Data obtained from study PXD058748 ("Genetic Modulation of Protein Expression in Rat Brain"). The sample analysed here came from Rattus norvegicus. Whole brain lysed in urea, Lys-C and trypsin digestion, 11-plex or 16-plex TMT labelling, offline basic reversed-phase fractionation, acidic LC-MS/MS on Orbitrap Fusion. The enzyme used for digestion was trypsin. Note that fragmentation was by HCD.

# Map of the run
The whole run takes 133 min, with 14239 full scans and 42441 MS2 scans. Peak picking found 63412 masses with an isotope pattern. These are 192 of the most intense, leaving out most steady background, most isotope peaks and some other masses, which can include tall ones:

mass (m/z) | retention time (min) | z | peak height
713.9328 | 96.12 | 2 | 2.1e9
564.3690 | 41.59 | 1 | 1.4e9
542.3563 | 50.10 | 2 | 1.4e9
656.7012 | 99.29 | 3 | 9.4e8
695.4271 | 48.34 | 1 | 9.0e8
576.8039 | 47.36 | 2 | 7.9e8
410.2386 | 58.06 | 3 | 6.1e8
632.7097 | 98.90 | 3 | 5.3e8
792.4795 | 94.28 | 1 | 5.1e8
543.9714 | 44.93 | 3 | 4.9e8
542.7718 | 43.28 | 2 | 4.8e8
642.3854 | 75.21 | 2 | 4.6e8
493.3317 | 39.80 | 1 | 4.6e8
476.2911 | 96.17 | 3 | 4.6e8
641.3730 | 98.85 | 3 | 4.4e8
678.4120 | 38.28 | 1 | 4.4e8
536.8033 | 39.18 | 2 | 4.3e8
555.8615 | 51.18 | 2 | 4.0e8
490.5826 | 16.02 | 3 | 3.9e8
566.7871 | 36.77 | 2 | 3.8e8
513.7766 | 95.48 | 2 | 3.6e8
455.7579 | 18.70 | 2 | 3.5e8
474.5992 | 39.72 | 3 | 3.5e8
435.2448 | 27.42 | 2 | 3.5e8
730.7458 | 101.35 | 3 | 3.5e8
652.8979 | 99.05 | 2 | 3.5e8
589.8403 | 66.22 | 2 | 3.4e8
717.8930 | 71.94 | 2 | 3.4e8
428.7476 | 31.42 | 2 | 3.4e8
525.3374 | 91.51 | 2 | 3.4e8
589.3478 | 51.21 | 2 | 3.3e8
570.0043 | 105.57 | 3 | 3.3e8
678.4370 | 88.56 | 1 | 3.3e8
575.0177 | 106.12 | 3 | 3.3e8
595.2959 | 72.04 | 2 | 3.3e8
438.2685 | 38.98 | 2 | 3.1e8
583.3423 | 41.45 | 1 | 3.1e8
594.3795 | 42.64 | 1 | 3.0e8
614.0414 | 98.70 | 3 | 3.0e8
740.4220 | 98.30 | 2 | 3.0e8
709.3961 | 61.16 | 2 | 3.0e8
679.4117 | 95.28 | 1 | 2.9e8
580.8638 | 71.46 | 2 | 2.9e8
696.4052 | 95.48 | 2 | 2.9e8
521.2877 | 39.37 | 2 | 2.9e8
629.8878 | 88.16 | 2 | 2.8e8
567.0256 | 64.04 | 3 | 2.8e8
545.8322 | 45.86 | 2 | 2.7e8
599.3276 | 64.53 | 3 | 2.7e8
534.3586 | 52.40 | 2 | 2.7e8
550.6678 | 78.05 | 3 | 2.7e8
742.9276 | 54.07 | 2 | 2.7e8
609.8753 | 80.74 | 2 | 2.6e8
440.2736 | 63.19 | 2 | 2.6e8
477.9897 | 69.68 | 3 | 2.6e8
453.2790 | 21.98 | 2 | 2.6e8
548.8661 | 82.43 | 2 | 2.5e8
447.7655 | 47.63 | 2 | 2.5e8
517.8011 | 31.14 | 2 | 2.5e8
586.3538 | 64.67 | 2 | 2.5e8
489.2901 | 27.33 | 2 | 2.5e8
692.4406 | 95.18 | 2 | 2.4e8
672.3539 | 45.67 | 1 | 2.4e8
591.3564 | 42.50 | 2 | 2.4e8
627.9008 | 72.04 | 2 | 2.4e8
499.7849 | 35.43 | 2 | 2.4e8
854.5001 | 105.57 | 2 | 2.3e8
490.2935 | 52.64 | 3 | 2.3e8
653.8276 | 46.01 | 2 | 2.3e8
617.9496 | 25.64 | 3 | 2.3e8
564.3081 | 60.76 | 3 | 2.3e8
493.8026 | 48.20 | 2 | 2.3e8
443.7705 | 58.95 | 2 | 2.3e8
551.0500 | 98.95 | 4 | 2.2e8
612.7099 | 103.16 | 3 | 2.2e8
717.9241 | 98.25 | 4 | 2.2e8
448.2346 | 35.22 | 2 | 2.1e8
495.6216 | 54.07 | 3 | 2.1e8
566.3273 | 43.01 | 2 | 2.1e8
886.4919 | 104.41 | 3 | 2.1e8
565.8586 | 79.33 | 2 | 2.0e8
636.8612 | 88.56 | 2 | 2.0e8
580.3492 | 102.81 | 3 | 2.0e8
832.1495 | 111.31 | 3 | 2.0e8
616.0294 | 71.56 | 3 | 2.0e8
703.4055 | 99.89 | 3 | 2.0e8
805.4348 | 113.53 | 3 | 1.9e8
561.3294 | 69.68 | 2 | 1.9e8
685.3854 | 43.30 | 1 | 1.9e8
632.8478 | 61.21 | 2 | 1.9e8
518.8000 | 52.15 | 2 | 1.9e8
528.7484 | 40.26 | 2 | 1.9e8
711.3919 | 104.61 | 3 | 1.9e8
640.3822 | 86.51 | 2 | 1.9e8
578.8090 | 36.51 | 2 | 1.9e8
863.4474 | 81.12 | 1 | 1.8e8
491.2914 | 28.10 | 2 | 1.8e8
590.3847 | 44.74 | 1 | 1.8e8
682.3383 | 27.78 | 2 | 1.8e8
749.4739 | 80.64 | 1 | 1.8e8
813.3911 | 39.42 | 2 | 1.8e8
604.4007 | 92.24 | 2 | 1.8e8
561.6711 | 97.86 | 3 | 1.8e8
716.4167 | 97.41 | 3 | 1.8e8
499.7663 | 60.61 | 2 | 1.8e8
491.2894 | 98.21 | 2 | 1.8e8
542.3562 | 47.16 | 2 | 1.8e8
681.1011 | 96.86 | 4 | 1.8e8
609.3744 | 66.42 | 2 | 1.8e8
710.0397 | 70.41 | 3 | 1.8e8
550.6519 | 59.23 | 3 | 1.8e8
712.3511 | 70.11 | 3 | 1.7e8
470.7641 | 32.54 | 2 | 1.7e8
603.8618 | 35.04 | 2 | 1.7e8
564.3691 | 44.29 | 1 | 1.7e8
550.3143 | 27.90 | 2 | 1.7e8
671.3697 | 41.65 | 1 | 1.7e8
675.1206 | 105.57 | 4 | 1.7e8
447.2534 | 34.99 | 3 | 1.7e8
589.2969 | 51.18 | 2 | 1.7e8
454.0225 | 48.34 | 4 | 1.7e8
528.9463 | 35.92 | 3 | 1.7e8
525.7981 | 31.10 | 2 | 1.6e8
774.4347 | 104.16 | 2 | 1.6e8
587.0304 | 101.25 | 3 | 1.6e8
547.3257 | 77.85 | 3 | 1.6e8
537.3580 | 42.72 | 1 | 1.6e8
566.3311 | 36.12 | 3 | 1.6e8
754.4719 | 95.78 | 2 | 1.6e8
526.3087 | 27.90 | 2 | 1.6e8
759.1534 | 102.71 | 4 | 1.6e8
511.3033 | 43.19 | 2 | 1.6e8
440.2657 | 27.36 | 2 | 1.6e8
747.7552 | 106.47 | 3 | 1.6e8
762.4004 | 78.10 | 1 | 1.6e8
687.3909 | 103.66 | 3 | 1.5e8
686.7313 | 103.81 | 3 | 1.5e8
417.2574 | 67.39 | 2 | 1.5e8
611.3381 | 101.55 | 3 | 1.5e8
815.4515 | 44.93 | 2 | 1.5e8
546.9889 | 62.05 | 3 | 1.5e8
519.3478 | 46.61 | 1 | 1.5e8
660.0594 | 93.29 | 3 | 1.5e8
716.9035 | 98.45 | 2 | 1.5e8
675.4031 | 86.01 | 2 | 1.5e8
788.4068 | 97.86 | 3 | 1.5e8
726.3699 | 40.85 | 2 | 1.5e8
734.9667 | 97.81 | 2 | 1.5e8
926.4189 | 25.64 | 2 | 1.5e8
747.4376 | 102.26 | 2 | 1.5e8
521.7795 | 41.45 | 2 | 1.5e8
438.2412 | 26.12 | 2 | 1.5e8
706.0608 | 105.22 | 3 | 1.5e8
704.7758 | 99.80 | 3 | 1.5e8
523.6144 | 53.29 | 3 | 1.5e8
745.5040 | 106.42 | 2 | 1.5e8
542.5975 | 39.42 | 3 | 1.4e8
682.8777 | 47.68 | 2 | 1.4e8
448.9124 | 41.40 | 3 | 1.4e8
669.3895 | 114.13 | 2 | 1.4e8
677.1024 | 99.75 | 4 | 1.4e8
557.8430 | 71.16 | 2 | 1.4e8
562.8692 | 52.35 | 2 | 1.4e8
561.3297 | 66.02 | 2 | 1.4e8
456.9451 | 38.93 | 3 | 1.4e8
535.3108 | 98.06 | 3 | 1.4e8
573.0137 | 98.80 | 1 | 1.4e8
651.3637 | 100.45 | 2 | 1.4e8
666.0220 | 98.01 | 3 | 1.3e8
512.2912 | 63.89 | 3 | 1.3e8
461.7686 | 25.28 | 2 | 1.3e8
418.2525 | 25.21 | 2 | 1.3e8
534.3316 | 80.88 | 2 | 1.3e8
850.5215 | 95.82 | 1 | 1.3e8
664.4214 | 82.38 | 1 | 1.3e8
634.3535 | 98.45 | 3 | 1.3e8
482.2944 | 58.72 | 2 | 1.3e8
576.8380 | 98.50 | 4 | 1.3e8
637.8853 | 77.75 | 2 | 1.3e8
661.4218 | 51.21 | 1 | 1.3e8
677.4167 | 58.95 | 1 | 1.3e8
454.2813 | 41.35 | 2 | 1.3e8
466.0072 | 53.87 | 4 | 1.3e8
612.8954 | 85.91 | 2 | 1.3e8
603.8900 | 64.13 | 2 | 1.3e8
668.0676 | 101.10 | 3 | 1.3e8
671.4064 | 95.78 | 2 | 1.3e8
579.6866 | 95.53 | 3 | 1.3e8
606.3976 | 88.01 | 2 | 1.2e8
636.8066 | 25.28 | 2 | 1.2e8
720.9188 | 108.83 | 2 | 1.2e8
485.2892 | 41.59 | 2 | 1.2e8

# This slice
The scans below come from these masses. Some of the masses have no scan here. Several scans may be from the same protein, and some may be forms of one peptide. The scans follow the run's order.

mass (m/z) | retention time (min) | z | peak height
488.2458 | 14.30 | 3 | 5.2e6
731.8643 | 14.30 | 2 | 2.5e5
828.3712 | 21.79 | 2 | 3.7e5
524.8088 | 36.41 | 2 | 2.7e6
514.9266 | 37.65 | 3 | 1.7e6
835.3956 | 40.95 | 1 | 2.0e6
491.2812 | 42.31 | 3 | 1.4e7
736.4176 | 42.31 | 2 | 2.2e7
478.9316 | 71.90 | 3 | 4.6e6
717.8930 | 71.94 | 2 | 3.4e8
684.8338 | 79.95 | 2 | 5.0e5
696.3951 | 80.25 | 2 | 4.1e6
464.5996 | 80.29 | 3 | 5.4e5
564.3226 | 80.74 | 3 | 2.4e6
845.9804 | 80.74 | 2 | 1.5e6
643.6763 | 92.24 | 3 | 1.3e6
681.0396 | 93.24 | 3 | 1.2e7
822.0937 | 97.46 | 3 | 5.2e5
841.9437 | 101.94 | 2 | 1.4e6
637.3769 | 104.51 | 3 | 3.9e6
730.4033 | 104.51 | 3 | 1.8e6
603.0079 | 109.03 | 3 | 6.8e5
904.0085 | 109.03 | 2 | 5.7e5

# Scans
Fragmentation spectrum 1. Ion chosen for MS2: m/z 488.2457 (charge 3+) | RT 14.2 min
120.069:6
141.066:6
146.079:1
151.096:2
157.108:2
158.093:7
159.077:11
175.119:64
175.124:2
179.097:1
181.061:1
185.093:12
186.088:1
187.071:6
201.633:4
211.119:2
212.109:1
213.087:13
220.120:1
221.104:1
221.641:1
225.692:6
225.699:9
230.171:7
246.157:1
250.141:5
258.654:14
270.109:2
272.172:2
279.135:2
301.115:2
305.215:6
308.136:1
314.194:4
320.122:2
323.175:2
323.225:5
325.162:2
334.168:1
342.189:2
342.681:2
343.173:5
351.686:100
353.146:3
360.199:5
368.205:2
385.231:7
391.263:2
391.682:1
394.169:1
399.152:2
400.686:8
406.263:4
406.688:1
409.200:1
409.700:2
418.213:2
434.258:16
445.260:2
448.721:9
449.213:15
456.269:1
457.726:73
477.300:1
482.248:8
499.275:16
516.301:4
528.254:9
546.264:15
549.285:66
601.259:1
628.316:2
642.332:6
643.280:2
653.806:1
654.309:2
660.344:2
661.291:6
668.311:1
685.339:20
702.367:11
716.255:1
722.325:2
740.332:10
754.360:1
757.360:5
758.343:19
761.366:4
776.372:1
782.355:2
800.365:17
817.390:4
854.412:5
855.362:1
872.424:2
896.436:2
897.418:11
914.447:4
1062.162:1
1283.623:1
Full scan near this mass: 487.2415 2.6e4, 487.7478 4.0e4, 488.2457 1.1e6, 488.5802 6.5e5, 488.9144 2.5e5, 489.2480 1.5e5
Ion assignments:
175.12	y1
201.63	y3++
516.30	y4
258.65	y4++
323.18	y5++
702.37	y6
351.69	y6++
817.39	y7
409.20	y7++
914.45	y8
457.73	y8++
434.26	b1
549.29	b2
761.37	b4
157.11	y1-H2O
158.09	y1-NH3
314.19	y2-NH3
385.23	y3-NH3
499.28	y4-NH3
250.14	y4-NH3++
685.34	y6-NH3
342.68	y6-H2O++
343.17	y6-NH3++
400.69	y7-NH3++
896.44	y8-H2O
897.42	y8-NH3
448.72	y8-H2O++
449.21	y8-NH3++
406.26	a1
159.08	internal GE-CO
185.09	internal DP-CO
186.09	internal NA
187.07	internal GE
213.09	internal DP
270.11	internal PDG
301.12	internal GEN
342.19	internal NAR
399.15	internal PDGE
305.22	tag ion
Top hit: (tmtpro)-EDPDGENARR (prob. 0.99)
Protein: Myelin expression factor 2 (Myef2, A0A0G2K402)

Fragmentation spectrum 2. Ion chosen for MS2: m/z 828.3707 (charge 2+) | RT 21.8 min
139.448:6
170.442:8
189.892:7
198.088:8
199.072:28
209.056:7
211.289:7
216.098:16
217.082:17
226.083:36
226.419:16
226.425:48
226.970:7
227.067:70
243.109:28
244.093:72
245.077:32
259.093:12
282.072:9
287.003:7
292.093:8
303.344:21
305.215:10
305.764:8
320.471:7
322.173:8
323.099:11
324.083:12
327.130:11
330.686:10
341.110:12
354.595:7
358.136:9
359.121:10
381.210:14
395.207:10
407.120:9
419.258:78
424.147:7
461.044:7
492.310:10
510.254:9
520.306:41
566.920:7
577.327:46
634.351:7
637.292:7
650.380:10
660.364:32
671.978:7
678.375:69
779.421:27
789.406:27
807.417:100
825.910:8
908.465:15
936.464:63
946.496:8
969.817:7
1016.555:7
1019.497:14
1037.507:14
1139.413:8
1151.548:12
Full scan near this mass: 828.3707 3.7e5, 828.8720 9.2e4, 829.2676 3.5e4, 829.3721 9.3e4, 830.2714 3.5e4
Ion assignments:
419.26	b1
520.31	b2
577.33	b3
678.38	b4
807.42	b5
936.46	b6
1037.51	b7
1151.55	b8
244.09	y2-H2O
245.08	y2-NH3
359.12	y3-H2O
660.36	b4-H2O
789.41	b5-H2O
1019.50	b7-H2O
492.31	a2
650.38	a4
779.42	a5
908.47	a6
198.09	internal TN-H2O
216.10	internal TN
243.11	internal NQ
259.09	internal EE
358.14	internal NQD
305.22	tag ion
Top hit: (tmtpro)-NTGTEETNQDEN (prob. 0.99)
Protein: Guanylate cyclase soluble subunit beta-1 (Gucy1b1, P20595)

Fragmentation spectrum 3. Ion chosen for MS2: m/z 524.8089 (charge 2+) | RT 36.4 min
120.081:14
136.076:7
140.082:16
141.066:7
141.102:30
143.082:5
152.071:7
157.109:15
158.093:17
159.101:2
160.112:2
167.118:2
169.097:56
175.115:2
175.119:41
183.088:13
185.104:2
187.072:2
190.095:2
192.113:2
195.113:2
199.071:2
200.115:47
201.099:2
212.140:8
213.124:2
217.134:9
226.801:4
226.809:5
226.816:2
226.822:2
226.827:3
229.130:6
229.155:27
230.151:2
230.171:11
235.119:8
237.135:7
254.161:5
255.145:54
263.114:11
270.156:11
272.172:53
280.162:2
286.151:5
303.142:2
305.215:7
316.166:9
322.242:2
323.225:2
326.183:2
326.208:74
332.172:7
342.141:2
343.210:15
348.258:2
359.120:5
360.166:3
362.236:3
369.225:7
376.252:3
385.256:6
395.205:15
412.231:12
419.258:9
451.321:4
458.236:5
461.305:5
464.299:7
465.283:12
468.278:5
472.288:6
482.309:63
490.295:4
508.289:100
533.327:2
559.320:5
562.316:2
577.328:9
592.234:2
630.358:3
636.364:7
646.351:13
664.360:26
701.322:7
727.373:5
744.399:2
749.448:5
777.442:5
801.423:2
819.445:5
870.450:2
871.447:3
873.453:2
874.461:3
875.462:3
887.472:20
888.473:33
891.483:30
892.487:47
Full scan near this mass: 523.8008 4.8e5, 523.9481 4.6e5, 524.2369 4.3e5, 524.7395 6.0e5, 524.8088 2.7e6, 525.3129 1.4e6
Ion assignments:
175.12	y1
272.17	y2
385.26	y3
472.29	y4
559.32	y5
280.16	y5++
630.36	y6
419.26	b1
490.30	b2
577.33	b3
664.36	b4
777.44	b5
157.11	y1-H2O
158.09	y1-NH3
254.16	y2-H2O
255.15	y2-NH3
646.35	b4-H2O
636.36	a4
749.45	a5
305.22	tag ion
Top hit: (tmtpro)-NASSIPR (prob. 0.98)
Protein: Adenomatous polyposis coli protein (Apc, P70478)

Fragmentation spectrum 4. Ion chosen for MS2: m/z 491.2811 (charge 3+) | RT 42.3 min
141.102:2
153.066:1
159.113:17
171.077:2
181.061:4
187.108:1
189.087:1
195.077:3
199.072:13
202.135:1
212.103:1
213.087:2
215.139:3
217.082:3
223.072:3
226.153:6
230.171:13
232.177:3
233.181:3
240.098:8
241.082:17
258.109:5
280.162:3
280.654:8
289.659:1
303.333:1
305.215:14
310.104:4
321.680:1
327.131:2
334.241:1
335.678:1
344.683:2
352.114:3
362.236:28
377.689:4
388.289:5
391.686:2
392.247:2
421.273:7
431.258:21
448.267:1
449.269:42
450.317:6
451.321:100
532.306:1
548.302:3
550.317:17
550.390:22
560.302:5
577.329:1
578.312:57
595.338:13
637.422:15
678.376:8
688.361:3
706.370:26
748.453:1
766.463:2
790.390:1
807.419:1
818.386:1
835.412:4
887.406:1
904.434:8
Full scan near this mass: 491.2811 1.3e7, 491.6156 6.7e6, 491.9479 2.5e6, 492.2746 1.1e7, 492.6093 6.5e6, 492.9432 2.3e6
Ion assignments:
451.32	y1
550.39	y2
637.42	y3
766.46	y4
362.24	b1
449.27	b2
578.31	b3
706.37	b4
835.41	b5
748.45	y4-H2O
431.26	b2-H2O
560.30	b3-H2O
688.36	b4-H2O
818.39	b5-NH3
904.43	b6-H2O
334.24	a1
421.27	a2
550.32	a3
678.38	a4
807.42	a5
159.11	internal SV-CO
187.11	internal SV
189.09	internal SE-CO
199.07	internal SE-H2O
217.08	internal SE
240.10	internal EQ-H2O
258.11	internal EQ
305.22	tag ion
Top hit: (tmtpro)-GSEQESVK(tmtpro) (prob. 0.99)
Protein: cAMP-dependent protein kinase catalytic subunit alpha (Prkaca, P27791)

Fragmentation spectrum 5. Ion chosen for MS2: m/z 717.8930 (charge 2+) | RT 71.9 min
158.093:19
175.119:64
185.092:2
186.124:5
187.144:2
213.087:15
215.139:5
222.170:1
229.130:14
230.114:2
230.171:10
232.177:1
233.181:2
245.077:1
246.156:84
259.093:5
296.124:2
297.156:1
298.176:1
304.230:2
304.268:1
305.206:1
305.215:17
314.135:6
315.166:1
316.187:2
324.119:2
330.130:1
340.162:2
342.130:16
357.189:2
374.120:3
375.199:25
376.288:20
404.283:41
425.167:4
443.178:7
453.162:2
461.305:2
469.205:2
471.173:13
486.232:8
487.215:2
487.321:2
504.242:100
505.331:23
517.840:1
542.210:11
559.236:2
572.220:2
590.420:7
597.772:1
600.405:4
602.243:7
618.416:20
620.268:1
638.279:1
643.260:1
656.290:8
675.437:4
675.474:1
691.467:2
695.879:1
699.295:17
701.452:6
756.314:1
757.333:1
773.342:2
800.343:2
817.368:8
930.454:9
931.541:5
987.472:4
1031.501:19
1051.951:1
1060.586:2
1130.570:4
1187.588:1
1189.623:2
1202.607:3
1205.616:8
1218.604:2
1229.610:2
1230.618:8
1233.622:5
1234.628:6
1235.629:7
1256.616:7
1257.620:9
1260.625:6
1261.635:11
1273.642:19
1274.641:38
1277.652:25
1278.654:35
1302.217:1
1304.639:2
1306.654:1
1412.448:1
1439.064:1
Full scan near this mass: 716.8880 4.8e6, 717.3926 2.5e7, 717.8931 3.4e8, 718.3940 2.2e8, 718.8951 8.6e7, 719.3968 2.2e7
Ion assignments:
175.12	y1
246.16	y2
375.20	y3
504.24	y4
817.37	y7
930.45	y8
1031.50	y9
404.28	b1
505.33	b2
618.42	b3
931.54	b6
1060.59	b7
1189.62	b8
158.09	y1-NH3
229.13	y2-NH3
357.19	y3-H2O
486.23	y4-H2O
487.22	y4-NH3
602.24	y5-NH3
699.30	y6-NH3
800.34	y7-NH3
487.32	b2-H2O
600.41	b3-H2O
701.45	b4-H2O
376.29	a1
590.42	a3
185.09	internal PD-CO
187.14	internal TL-CO
213.09	internal PD
215.14	internal TL
245.08	internal DE
259.09	internal EE
296.12	internal TPD-H2O
298.18	internal TLT-H2O
314.14	internal TPD
316.19	internal TLT
324.12	internal PDE-H2O
330.13	internal EEA
342.13	internal PDE
374.12	internal DEE
443.18	internal TPDE
471.17	internal PDEE
542.21	internal PDEEA
305.22	tag ion
Top hit: (tmtpro)-VTLTPDEEAR (prob. 0.99)
Protein: L-lactate dehydrogenase A chain (Ldha, P04642)

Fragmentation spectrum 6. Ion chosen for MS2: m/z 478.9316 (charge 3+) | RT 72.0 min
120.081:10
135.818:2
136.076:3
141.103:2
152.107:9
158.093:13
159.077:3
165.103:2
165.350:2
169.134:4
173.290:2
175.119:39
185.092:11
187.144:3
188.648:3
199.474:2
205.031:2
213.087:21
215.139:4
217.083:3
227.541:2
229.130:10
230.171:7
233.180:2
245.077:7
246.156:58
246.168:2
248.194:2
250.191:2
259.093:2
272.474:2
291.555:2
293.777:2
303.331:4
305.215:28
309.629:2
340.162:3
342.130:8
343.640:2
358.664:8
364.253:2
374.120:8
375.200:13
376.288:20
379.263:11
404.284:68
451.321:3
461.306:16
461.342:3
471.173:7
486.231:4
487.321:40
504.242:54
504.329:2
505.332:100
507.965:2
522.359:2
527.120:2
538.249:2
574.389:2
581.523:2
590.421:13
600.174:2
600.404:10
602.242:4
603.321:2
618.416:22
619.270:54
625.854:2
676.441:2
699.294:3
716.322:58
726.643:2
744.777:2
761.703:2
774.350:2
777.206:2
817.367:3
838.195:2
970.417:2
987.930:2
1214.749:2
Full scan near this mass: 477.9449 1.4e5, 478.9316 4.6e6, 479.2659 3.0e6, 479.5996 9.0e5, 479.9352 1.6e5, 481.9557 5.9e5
Same neutral mass as scan 5, at another charge and at about the same time. Recurring here: that scan's b1, b2, b3, y1, y2, y3, y4 and y7.
Ion assignments:
175.12	y1
246.16	y2
375.20	y3
504.24	y4
619.27	y5
716.32	y6
358.66	y6++
817.37	y7
404.28	b1
505.33	b2
618.42	b3
158.09	y1-NH3
229.13	y2-NH3
486.23	y4-H2O
602.24	y5-NH3
699.29	y6-NH3
487.32	b2-H2O
600.40	b3-H2O
376.29	a1
590.42	a3
185.09	internal PD-CO
187.14	internal TL-CO
213.09	internal PD
215.14	internal TL
217.08	internal DE-CO
245.08	internal DE
259.09	internal EE
342.13	internal PDE
374.12	internal DEE
471.17	internal PDEE
305.22	tag ion
Top hit: (tmtpro)-VTLTPDEEAR (prob. 0.99)
Protein: L-lactate dehydrogenase A chain (Ldha, P04642)

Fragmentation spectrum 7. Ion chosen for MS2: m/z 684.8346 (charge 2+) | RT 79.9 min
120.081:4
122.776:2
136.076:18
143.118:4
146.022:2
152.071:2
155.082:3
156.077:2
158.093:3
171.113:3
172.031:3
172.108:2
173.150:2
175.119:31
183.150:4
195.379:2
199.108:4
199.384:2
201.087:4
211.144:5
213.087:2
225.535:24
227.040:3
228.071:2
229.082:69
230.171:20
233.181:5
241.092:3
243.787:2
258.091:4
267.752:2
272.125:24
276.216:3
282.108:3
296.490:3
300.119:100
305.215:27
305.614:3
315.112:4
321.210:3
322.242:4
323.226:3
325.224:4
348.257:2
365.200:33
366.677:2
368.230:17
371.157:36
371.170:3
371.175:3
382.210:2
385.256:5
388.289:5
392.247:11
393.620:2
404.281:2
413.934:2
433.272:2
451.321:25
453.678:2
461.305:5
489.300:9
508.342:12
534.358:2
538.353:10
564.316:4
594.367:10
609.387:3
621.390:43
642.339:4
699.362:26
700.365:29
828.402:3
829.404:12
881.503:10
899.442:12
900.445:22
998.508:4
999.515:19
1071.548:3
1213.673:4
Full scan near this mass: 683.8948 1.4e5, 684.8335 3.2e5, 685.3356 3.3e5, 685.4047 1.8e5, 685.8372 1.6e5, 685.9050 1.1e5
Ion assignments:
175.12	y1
385.26	y3
642.34	y5
699.36	y6
828.40	y7
899.44	y8
998.51	y9
229.08	b2
300.12	b3
371.16	b4
158.09	y1-NH3
368.23	y3-NH3
282.11	b3-H2O
201.09	a2
272.13	a3
143.12	internal AV-CO
155.08	internal GP
171.11	internal AV
183.15	internal PL-CO
211.14	internal PL
258.09	internal PC(cam)
315.11	internal GPC(cam)
371.18	internal C(cam)PL
Top hit: (ac)-GEAAVAEGPC(cam)PLR (prob. 0.99)
Protein: Kaptin (Actin binding protein) (Predicted), isoform CRA_a (Kptn, B2RYG4)

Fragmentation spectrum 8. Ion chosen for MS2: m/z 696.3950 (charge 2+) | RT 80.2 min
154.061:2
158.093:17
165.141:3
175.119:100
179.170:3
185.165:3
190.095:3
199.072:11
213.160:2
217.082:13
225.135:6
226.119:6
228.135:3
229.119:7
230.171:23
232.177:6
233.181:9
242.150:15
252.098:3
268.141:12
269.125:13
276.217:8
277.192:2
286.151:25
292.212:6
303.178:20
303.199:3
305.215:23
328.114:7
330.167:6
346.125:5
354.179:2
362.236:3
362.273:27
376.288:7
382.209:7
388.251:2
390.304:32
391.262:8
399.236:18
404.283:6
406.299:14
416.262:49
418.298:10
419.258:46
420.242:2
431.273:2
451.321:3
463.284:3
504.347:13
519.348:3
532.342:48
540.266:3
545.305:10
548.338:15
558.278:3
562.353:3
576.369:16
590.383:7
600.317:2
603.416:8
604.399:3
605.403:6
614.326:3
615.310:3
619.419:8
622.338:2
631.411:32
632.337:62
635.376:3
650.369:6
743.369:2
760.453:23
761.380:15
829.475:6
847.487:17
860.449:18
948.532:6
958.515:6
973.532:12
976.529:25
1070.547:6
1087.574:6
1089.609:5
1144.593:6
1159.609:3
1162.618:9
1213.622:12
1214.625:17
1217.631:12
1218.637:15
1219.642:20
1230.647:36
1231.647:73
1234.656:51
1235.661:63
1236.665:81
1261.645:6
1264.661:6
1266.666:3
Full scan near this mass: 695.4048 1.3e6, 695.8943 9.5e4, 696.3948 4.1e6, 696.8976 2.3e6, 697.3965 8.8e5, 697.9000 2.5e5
Ion assignments:
175.12	y1
303.18	y2
416.26	y3
545.31	y4
632.34	y5
761.38	y6
860.45	y7
973.53	y8
419.26	b1
532.34	b2
631.41	b3
760.45	b4
847.49	b5
976.53	b6
1089.61	b7
158.09	y1-NH3
286.15	y2-NH3
399.24	y3-NH3
614.33	y5-H2O
615.31	y5-NH3
743.37	y6-H2O
829.48	b5-H2O
958.52	b6-H2O
391.26	a1
504.35	a2
603.42	a3
948.53	a6
185.17	internal LV-CO
199.07	internal ES-H2O
213.16	internal LV
217.08	internal ES
229.12	internal VE
242.15	internal LQ
328.11	internal ESE-H2O
330.17	internal SEL
346.13	internal ESE
305.22	tag ion
Top hit: (tmtpro)-NLVESELQR (prob. 0.99)
Protein: Coiled-coil and C2 domain-containing protein 1A (Cc2d1a, Q66HA5)

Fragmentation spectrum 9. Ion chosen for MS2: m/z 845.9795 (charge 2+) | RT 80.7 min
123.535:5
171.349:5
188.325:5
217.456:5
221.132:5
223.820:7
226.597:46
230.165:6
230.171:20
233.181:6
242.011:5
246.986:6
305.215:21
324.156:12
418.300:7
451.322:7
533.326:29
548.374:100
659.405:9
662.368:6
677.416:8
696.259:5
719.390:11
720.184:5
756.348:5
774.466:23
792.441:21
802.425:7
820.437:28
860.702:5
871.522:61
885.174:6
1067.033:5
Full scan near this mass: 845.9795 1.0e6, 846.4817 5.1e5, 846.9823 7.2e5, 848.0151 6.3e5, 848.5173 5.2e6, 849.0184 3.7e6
Ion assignments:
451.32	y1
548.37	y2
677.42	y3
774.47	y4
871.52	y5
418.30	b1
533.33	b2
662.37	b3
719.39	b4
820.44	b5
659.41	y3-H2O
802.43	b5-H2O
792.44	a5
324.16	internal PPE
305.22	tag ion
Top hit: (tmtpro)-LDEGTPPEPK(tmtpro) (prob. 0.99)
Protein: Talin 2 (Tln2, D3ZA84)

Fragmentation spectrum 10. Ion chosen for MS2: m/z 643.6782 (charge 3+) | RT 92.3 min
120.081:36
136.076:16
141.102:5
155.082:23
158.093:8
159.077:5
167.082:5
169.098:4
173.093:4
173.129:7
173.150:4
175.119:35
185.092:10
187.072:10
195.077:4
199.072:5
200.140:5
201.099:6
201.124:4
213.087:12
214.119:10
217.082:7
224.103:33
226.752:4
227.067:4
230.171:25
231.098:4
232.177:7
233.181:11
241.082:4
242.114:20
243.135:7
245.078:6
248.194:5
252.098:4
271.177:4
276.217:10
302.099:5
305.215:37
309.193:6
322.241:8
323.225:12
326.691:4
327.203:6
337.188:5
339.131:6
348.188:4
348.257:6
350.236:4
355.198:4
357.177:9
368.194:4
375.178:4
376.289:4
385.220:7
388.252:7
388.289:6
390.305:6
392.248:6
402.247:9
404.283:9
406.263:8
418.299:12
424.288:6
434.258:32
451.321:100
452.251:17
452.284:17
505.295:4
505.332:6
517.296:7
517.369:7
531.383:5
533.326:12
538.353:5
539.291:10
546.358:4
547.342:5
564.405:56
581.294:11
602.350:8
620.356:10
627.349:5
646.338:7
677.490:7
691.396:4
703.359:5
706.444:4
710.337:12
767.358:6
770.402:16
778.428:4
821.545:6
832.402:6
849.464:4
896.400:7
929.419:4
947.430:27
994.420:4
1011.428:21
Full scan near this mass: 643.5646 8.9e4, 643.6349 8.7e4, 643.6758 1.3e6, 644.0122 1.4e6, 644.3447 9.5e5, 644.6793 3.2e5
Ion assignments:
451.32	y1
564.41	y2
677.49	y3
821.55	y5
452.25	b1
581.29	b2
710.34	b3
767.36	b4
896.40	b5
1011.43	b6
517.30	b2-CH4SO
646.34	b3-CH4SO
703.36	b4-CH4SO
832.40	b5-CH4SO
947.43	b6-CH4SO
224.10	internal PGS-H2O
242.11	internal PGS
302.10	internal GED
355.20	internal PGSL
305.22	tag ion
Top hit: (tmtpro)-M(ox)EEGEDPGSLIK(tmtpro) (prob. 0.99)
Protein: Transmembrane protein 205 (Tmem205, A6JNV8)

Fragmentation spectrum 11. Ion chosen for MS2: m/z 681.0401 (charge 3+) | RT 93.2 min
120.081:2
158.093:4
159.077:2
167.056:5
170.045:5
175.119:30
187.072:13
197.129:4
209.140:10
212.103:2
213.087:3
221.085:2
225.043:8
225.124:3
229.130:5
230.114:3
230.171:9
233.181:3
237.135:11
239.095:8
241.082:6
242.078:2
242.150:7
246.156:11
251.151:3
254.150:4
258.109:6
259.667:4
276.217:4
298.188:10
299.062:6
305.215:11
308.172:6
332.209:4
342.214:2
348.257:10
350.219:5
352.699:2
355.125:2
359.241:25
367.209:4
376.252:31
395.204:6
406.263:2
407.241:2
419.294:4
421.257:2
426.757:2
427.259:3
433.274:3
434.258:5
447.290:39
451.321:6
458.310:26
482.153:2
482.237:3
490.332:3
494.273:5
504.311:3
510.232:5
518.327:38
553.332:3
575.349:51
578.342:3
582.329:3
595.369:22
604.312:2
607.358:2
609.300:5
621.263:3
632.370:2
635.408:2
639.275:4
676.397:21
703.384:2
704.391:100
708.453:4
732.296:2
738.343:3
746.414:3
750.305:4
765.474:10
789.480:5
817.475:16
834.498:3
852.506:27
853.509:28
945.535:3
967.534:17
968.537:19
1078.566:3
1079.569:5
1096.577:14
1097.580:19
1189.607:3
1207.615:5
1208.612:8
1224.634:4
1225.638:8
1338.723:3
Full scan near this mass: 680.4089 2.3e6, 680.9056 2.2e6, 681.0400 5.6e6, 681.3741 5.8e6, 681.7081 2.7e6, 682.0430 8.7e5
Ion assignments:
175.12	y1
246.16	y2
359.24	y3
458.31	y4
595.37	y5
298.19	y5++
708.45	y6
765.47	y7
852.51	y8
426.76	y8++
967.53	y9
1096.58	y10
1224.63	y11
376.25	b1
447.29	b2
518.33	b3
575.35	b4
704.39	b5
817.48	b6
945.54	b7
1189.61	b9
158.09	y1-NH3
229.13	y2-NH3
342.21	y3-NH3
578.34	y5-NH3
834.50	y8-H2O
1078.57	y10-H2O
1207.62	y11-NH3
604.31	y11-NH3++
348.26	a1
419.29	a2
490.33	a3
676.40	a5
789.48	a6
159.08	internal GE-CO
187.07	internal GE
209.14	internal HV-CO
230.11	internal QE-CO
237.14	internal HV
242.15	internal LQ
251.15	internal LH
258.11	internal QE
308.17	internal GLH
350.22	internal LHV
395.20	internal SGLH
407.24	internal GLHV
421.26	internal HVLA
305.22	tag ion
853.51	y8 M+1
968.54	y9 M+1
1097.58	y10 M+1
Top hit: (tmtpro)-AAAGELQEDSGLHVLAR (prob. 0.99)
Protein: EF-hand domain-containing protein D2 (Efhd2, Q4FZY0)

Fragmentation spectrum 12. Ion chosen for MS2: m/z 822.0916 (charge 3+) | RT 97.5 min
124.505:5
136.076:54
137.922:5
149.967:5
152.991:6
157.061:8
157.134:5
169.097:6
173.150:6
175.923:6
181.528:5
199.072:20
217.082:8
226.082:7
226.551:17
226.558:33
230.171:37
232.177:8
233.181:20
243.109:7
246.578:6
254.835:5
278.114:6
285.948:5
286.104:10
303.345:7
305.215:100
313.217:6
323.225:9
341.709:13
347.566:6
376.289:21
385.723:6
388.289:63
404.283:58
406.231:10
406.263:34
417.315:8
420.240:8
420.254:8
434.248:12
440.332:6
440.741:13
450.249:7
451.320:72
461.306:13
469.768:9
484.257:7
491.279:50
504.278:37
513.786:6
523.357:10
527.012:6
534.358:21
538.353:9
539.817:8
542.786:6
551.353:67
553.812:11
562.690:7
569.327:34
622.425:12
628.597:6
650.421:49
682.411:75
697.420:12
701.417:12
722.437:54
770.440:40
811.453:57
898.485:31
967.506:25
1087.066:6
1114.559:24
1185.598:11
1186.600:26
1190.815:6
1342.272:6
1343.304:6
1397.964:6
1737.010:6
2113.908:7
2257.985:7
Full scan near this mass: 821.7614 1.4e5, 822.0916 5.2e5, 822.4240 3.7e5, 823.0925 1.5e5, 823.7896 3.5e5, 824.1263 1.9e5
Ion assignments:
451.32	y1
406.26	b1
569.33	b2
682.41	b3
811.45	b4
898.49	b5
1114.56	b7
1185.60	b8
534.36	y2-CH4SO
697.42	y3-CH4SO
967.51	b6-H2O
136.08	imm. Y
305.22	tag ion
Top hit: (tmtpro)-TYLESSEALYNQYM(ox)K(tmtpro) (prob. 0.99)
Protein: KIF-binding protein (Kifbp, Q4G074)

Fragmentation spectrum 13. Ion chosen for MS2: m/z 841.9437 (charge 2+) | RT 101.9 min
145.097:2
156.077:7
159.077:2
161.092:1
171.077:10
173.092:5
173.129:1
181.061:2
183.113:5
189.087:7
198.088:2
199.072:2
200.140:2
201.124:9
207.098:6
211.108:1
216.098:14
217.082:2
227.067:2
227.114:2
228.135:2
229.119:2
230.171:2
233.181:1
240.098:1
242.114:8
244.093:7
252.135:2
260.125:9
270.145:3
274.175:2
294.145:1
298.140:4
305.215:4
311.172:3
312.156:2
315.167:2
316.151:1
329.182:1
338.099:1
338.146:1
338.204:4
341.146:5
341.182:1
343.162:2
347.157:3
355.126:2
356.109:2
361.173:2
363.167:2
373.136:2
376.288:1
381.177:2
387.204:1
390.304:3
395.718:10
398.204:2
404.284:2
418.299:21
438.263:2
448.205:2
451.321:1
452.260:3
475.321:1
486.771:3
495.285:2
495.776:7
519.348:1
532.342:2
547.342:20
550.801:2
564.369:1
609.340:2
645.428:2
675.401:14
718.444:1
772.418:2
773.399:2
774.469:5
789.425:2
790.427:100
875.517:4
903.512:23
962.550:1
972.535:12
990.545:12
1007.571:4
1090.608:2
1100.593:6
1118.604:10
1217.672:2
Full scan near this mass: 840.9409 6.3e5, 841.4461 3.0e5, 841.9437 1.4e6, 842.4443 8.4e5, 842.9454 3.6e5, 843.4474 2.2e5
Ion assignments:
207.10	y2
418.30	b1
547.34	b2
675.40	b3
790.43	b4
903.51	b5
990.55	b6
1118.60	b7
1217.67	b8
189.09	y2-H2O
260.13	y3-H2O
347.16	y4-H2O
448.21	y5-H2O
772.42	b4-H2O
773.40	b4-NH3
972.54	b6-H2O
1100.59	b7-H2O
390.30	a1
519.35	a2
875.52	a5
962.55	a6
1090.61	a7
145.10	internal AT-CO
159.08	internal SA
173.09	internal AT
173.13	internal IS-CO
183.11	internal IS-H2O
198.09	internal SQ-H2O
200.14	internal QV-CO
201.12	internal IS
216.10	internal SQ
228.14	internal QV
229.12	internal DI
244.09	internal QD
298.14	internal DIS-H2O
311.17	internal ISQ-H2O
315.17	internal SQV
316.15	internal DIS
329.18	internal ISQ
355.13	internal EQD-H2O
361.17	internal TSAT
373.14	internal EQD
305.22	tag ion
Top hit: (tmtpro)-LEQDISQVTSATS (prob. 0.99)
Protein: UPF0449 protein C19orf25 homolog (Q6AY72)

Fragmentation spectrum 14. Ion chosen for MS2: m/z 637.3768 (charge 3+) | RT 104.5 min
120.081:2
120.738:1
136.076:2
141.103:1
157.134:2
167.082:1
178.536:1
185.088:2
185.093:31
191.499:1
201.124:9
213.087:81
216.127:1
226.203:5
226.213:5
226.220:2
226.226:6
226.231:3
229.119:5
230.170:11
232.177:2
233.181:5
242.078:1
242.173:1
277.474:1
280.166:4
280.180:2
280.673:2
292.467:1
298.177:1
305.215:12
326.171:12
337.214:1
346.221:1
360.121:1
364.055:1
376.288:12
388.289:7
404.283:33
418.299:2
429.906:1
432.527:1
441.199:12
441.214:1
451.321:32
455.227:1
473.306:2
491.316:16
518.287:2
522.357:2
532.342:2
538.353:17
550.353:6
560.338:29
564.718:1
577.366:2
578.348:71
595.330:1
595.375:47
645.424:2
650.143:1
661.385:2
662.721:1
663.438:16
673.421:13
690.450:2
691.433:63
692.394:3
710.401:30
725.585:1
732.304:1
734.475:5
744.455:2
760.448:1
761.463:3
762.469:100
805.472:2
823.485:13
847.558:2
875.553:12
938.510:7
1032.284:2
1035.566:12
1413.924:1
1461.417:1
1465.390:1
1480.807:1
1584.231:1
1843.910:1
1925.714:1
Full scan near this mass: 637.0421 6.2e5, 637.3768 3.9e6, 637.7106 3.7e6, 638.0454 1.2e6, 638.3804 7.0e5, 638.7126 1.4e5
Ion assignments:
451.32	y1
538.35	y2
595.38	y3
710.40	y4
823.49	y5
938.51	y6
1035.57	y7
518.29	y7++
404.28	b1
491.32	b2
578.35	b3
691.43	b4
762.47	b5
875.55	b6
577.37	y3-H2O
692.39	y4-H2O
805.47	y5-H2O
473.31	b2-H2O
560.34	b3-H2O
673.42	b4-H2O
744.46	b5-H2O
376.29	a1
550.35	a3
663.44	a4
734.48	a5
847.56	a6
185.09	internal PD-CO
201.12	internal SI
213.09	internal PD
229.12	internal DL
326.17	internal IPD
441.20	internal PDLD
305.22	tag ion
Top hit: (tmtpro)-VSSIAIPDLDGSK(tmtpro) (prob. 0.99)
Protein: Adenomatous polyposis coli protein (Apc, P70478)

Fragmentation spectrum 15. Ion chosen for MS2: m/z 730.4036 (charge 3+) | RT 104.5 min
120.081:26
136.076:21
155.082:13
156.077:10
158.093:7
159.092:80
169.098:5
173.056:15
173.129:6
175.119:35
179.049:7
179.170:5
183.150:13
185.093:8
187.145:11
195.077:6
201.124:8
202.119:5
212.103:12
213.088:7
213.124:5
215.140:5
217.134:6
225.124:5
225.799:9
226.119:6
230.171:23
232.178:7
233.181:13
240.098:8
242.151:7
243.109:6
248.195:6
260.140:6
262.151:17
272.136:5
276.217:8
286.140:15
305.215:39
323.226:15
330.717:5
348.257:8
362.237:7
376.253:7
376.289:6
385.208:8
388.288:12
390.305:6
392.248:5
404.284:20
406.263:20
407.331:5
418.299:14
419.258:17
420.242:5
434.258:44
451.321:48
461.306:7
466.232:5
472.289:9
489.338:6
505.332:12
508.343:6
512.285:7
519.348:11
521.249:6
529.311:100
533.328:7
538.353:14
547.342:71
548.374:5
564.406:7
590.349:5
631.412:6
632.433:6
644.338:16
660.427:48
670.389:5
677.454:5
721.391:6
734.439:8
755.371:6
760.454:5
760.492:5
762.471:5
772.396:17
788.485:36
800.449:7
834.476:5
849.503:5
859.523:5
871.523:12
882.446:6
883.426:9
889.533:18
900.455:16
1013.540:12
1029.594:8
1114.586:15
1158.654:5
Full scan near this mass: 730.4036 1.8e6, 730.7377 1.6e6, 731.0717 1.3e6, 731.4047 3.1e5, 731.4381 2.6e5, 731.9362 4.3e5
Ion assignments:
175.12	y1
262.15	y2
472.29	y4
529.31	y5
644.34	y6
772.40	y7
900.46	y8
1013.54	y9
1114.59	y10
434.26	b1
547.34	b2
660.43	b3
788.49	b4
889.53	b5
158.09	y1-NH3
512.29	y5-NH3
755.37	y7-NH3
882.45	y8-H2O
883.43	y8-NH3
871.52	b5-H2O
1158.65	b7-H2O
406.26	a1
519.35	a2
632.43	a3
760.49	a4
155.08	internal GP
173.06	internal DG
173.13	internal IS-CO
187.15	internal TI-CO
201.12	internal IS
215.14	internal TI
242.15	internal LQ
159.09	imm. W
305.22	tag ion
Top hit: (tmtpro)-EILQTWTIQQDGPISR (prob. 0.99)
Protein: Kaptin (Actin binding protein) (Predicted), isoform CRA_a (Kptn, B2RYG4)

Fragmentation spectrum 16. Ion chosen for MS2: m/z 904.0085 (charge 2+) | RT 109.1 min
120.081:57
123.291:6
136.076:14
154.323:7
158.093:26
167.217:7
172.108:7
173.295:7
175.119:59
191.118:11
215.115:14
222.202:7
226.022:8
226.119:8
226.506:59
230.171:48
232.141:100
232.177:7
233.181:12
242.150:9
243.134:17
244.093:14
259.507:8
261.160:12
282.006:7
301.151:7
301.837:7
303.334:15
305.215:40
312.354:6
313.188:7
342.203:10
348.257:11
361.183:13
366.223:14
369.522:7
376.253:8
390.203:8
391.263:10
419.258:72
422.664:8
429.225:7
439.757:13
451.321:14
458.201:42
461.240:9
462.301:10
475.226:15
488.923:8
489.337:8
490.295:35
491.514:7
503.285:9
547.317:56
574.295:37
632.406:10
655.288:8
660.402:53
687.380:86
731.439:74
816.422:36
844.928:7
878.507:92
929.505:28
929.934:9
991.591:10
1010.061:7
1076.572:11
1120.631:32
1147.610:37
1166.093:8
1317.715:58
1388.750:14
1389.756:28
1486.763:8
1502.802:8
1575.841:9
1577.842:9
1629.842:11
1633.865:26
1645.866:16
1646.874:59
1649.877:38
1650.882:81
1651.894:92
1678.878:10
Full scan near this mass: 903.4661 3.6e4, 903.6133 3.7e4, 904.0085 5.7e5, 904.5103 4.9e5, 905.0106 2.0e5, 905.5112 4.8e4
Ion assignments:
175.12	y1
232.14	y2
361.18	y3
475.23	y4
574.30	y5
687.38	y6
816.42	y7
929.51	y8
1076.57	y9
1147.61	y10
1317.72	y12
1388.75	y13
419.26	b1
490.30	b2
547.32	b3
660.40	b4
731.44	b5
878.51	b6
991.59	b7
1120.63	b8
158.09	y1-NH3
215.12	y2-NH3
458.20	y4-NH3
391.26	a1
462.30	a2
632.41	a4
242.15	internal AGL
243.13	internal IE
244.09	internal NE
261.16	internal FI
313.19	internal AGLA
342.20	internal ELV
390.20	internal FIE
461.24	internal AFIE
503.29	internal FIEL
120.08	imm. F
305.22	tag ion
Top hit: (tmtpro)-NAGLAFIELVNEGR (prob. 0.99)
Protein: Lipopolysaccharide-responsive and beige-like anchor protein (Lrba, A0A0G2JYR4)

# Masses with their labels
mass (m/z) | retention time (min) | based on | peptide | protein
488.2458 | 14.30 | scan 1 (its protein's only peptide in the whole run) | (tmtpro)-EDPDGENARR | Myef2 (rests on one peptide)
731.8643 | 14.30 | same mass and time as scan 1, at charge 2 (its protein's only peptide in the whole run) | (tmtpro)-EDPDGENARR | Myef2 (rests on one peptide)
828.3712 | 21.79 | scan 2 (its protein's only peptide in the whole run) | (tmtpro)-NTGTEETNQDEN | Gucy1b1 (rests on one peptide)
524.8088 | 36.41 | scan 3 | (tmtpro)-NASSIPR | Apc
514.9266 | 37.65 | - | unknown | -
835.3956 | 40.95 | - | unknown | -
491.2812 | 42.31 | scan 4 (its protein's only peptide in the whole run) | (tmtpro)-GSEQESVK(tmtpro) | Prkaca (rests on one peptide)
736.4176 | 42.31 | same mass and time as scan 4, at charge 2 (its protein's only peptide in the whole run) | (tmtpro)-GSEQESVK(tmtpro) | Prkaca (rests on one peptide)
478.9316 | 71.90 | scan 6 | (tmtpro)-VTLTPDEEAR | Ldha
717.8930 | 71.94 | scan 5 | (tmtpro)-VTLTPDEEAR | Ldha
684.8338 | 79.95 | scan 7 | (ac)-GEAAVAEGPC(cam)PLR | Kptn
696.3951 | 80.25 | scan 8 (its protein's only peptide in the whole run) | (tmtpro)-NLVESELQR | Cc2d1a (rests on one peptide)
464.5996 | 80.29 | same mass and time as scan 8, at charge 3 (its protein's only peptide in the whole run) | (tmtpro)-NLVESELQR | Cc2d1a (rests on one peptide)
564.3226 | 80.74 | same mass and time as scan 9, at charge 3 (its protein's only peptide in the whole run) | (tmtpro)-LDEGTPPEPK(tmtpro) | Tln2 (rests on one peptide)
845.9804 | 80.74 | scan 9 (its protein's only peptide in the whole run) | (tmtpro)-LDEGTPPEPK(tmtpro) | Tln2 (rests on one peptide)
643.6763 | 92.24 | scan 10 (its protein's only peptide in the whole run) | (tmtpro)-M(ox)EEGEDPGSLIK(tmtpro) | Tmem205 (rests on one peptide)
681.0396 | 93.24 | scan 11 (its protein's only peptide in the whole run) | (tmtpro)-AAAGELQEDSGLHVLAR | Efhd2 (rests on one peptide)
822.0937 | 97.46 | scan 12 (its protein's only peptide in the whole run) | (tmtpro)-TYLESSEALYNQYM(ox)K(tmtpro) | Kifbp (rests on one peptide)
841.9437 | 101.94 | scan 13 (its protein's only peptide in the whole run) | (tmtpro)-LEQDISQVTSATS | UPF0449 protein C19orf25 homolog (Q6AY72) (rests on one peptide)
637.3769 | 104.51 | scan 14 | (tmtpro)-VSSIAIPDLDGSK(tmtpro) | Apc
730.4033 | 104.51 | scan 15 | (tmtpro)-EILQTWTIQQDGPISR | Kptn
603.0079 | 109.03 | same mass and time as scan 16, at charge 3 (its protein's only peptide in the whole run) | (tmtpro)-NAGLAFIELVNEGR | Lrba (rests on one peptide)
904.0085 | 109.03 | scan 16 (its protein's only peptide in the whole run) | (tmtpro)-NAGLAFIELVNEGR | Lrba (rests on one peptide)

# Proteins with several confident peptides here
- Scans 3 and 14: 2 peptides of Adenomatous polyposis coli protein (Apc, P70478). These scans cover residues 1703-1715 and 2387-2393 of its 2842 residues.
- Scans 7 and 15: 2 peptides of Kaptin (Actin binding protein) (Predicted), isoform CRA_a (Kptn, B2RYG4). These scans cover residues 2-14 and 236-251 of its 430 residues.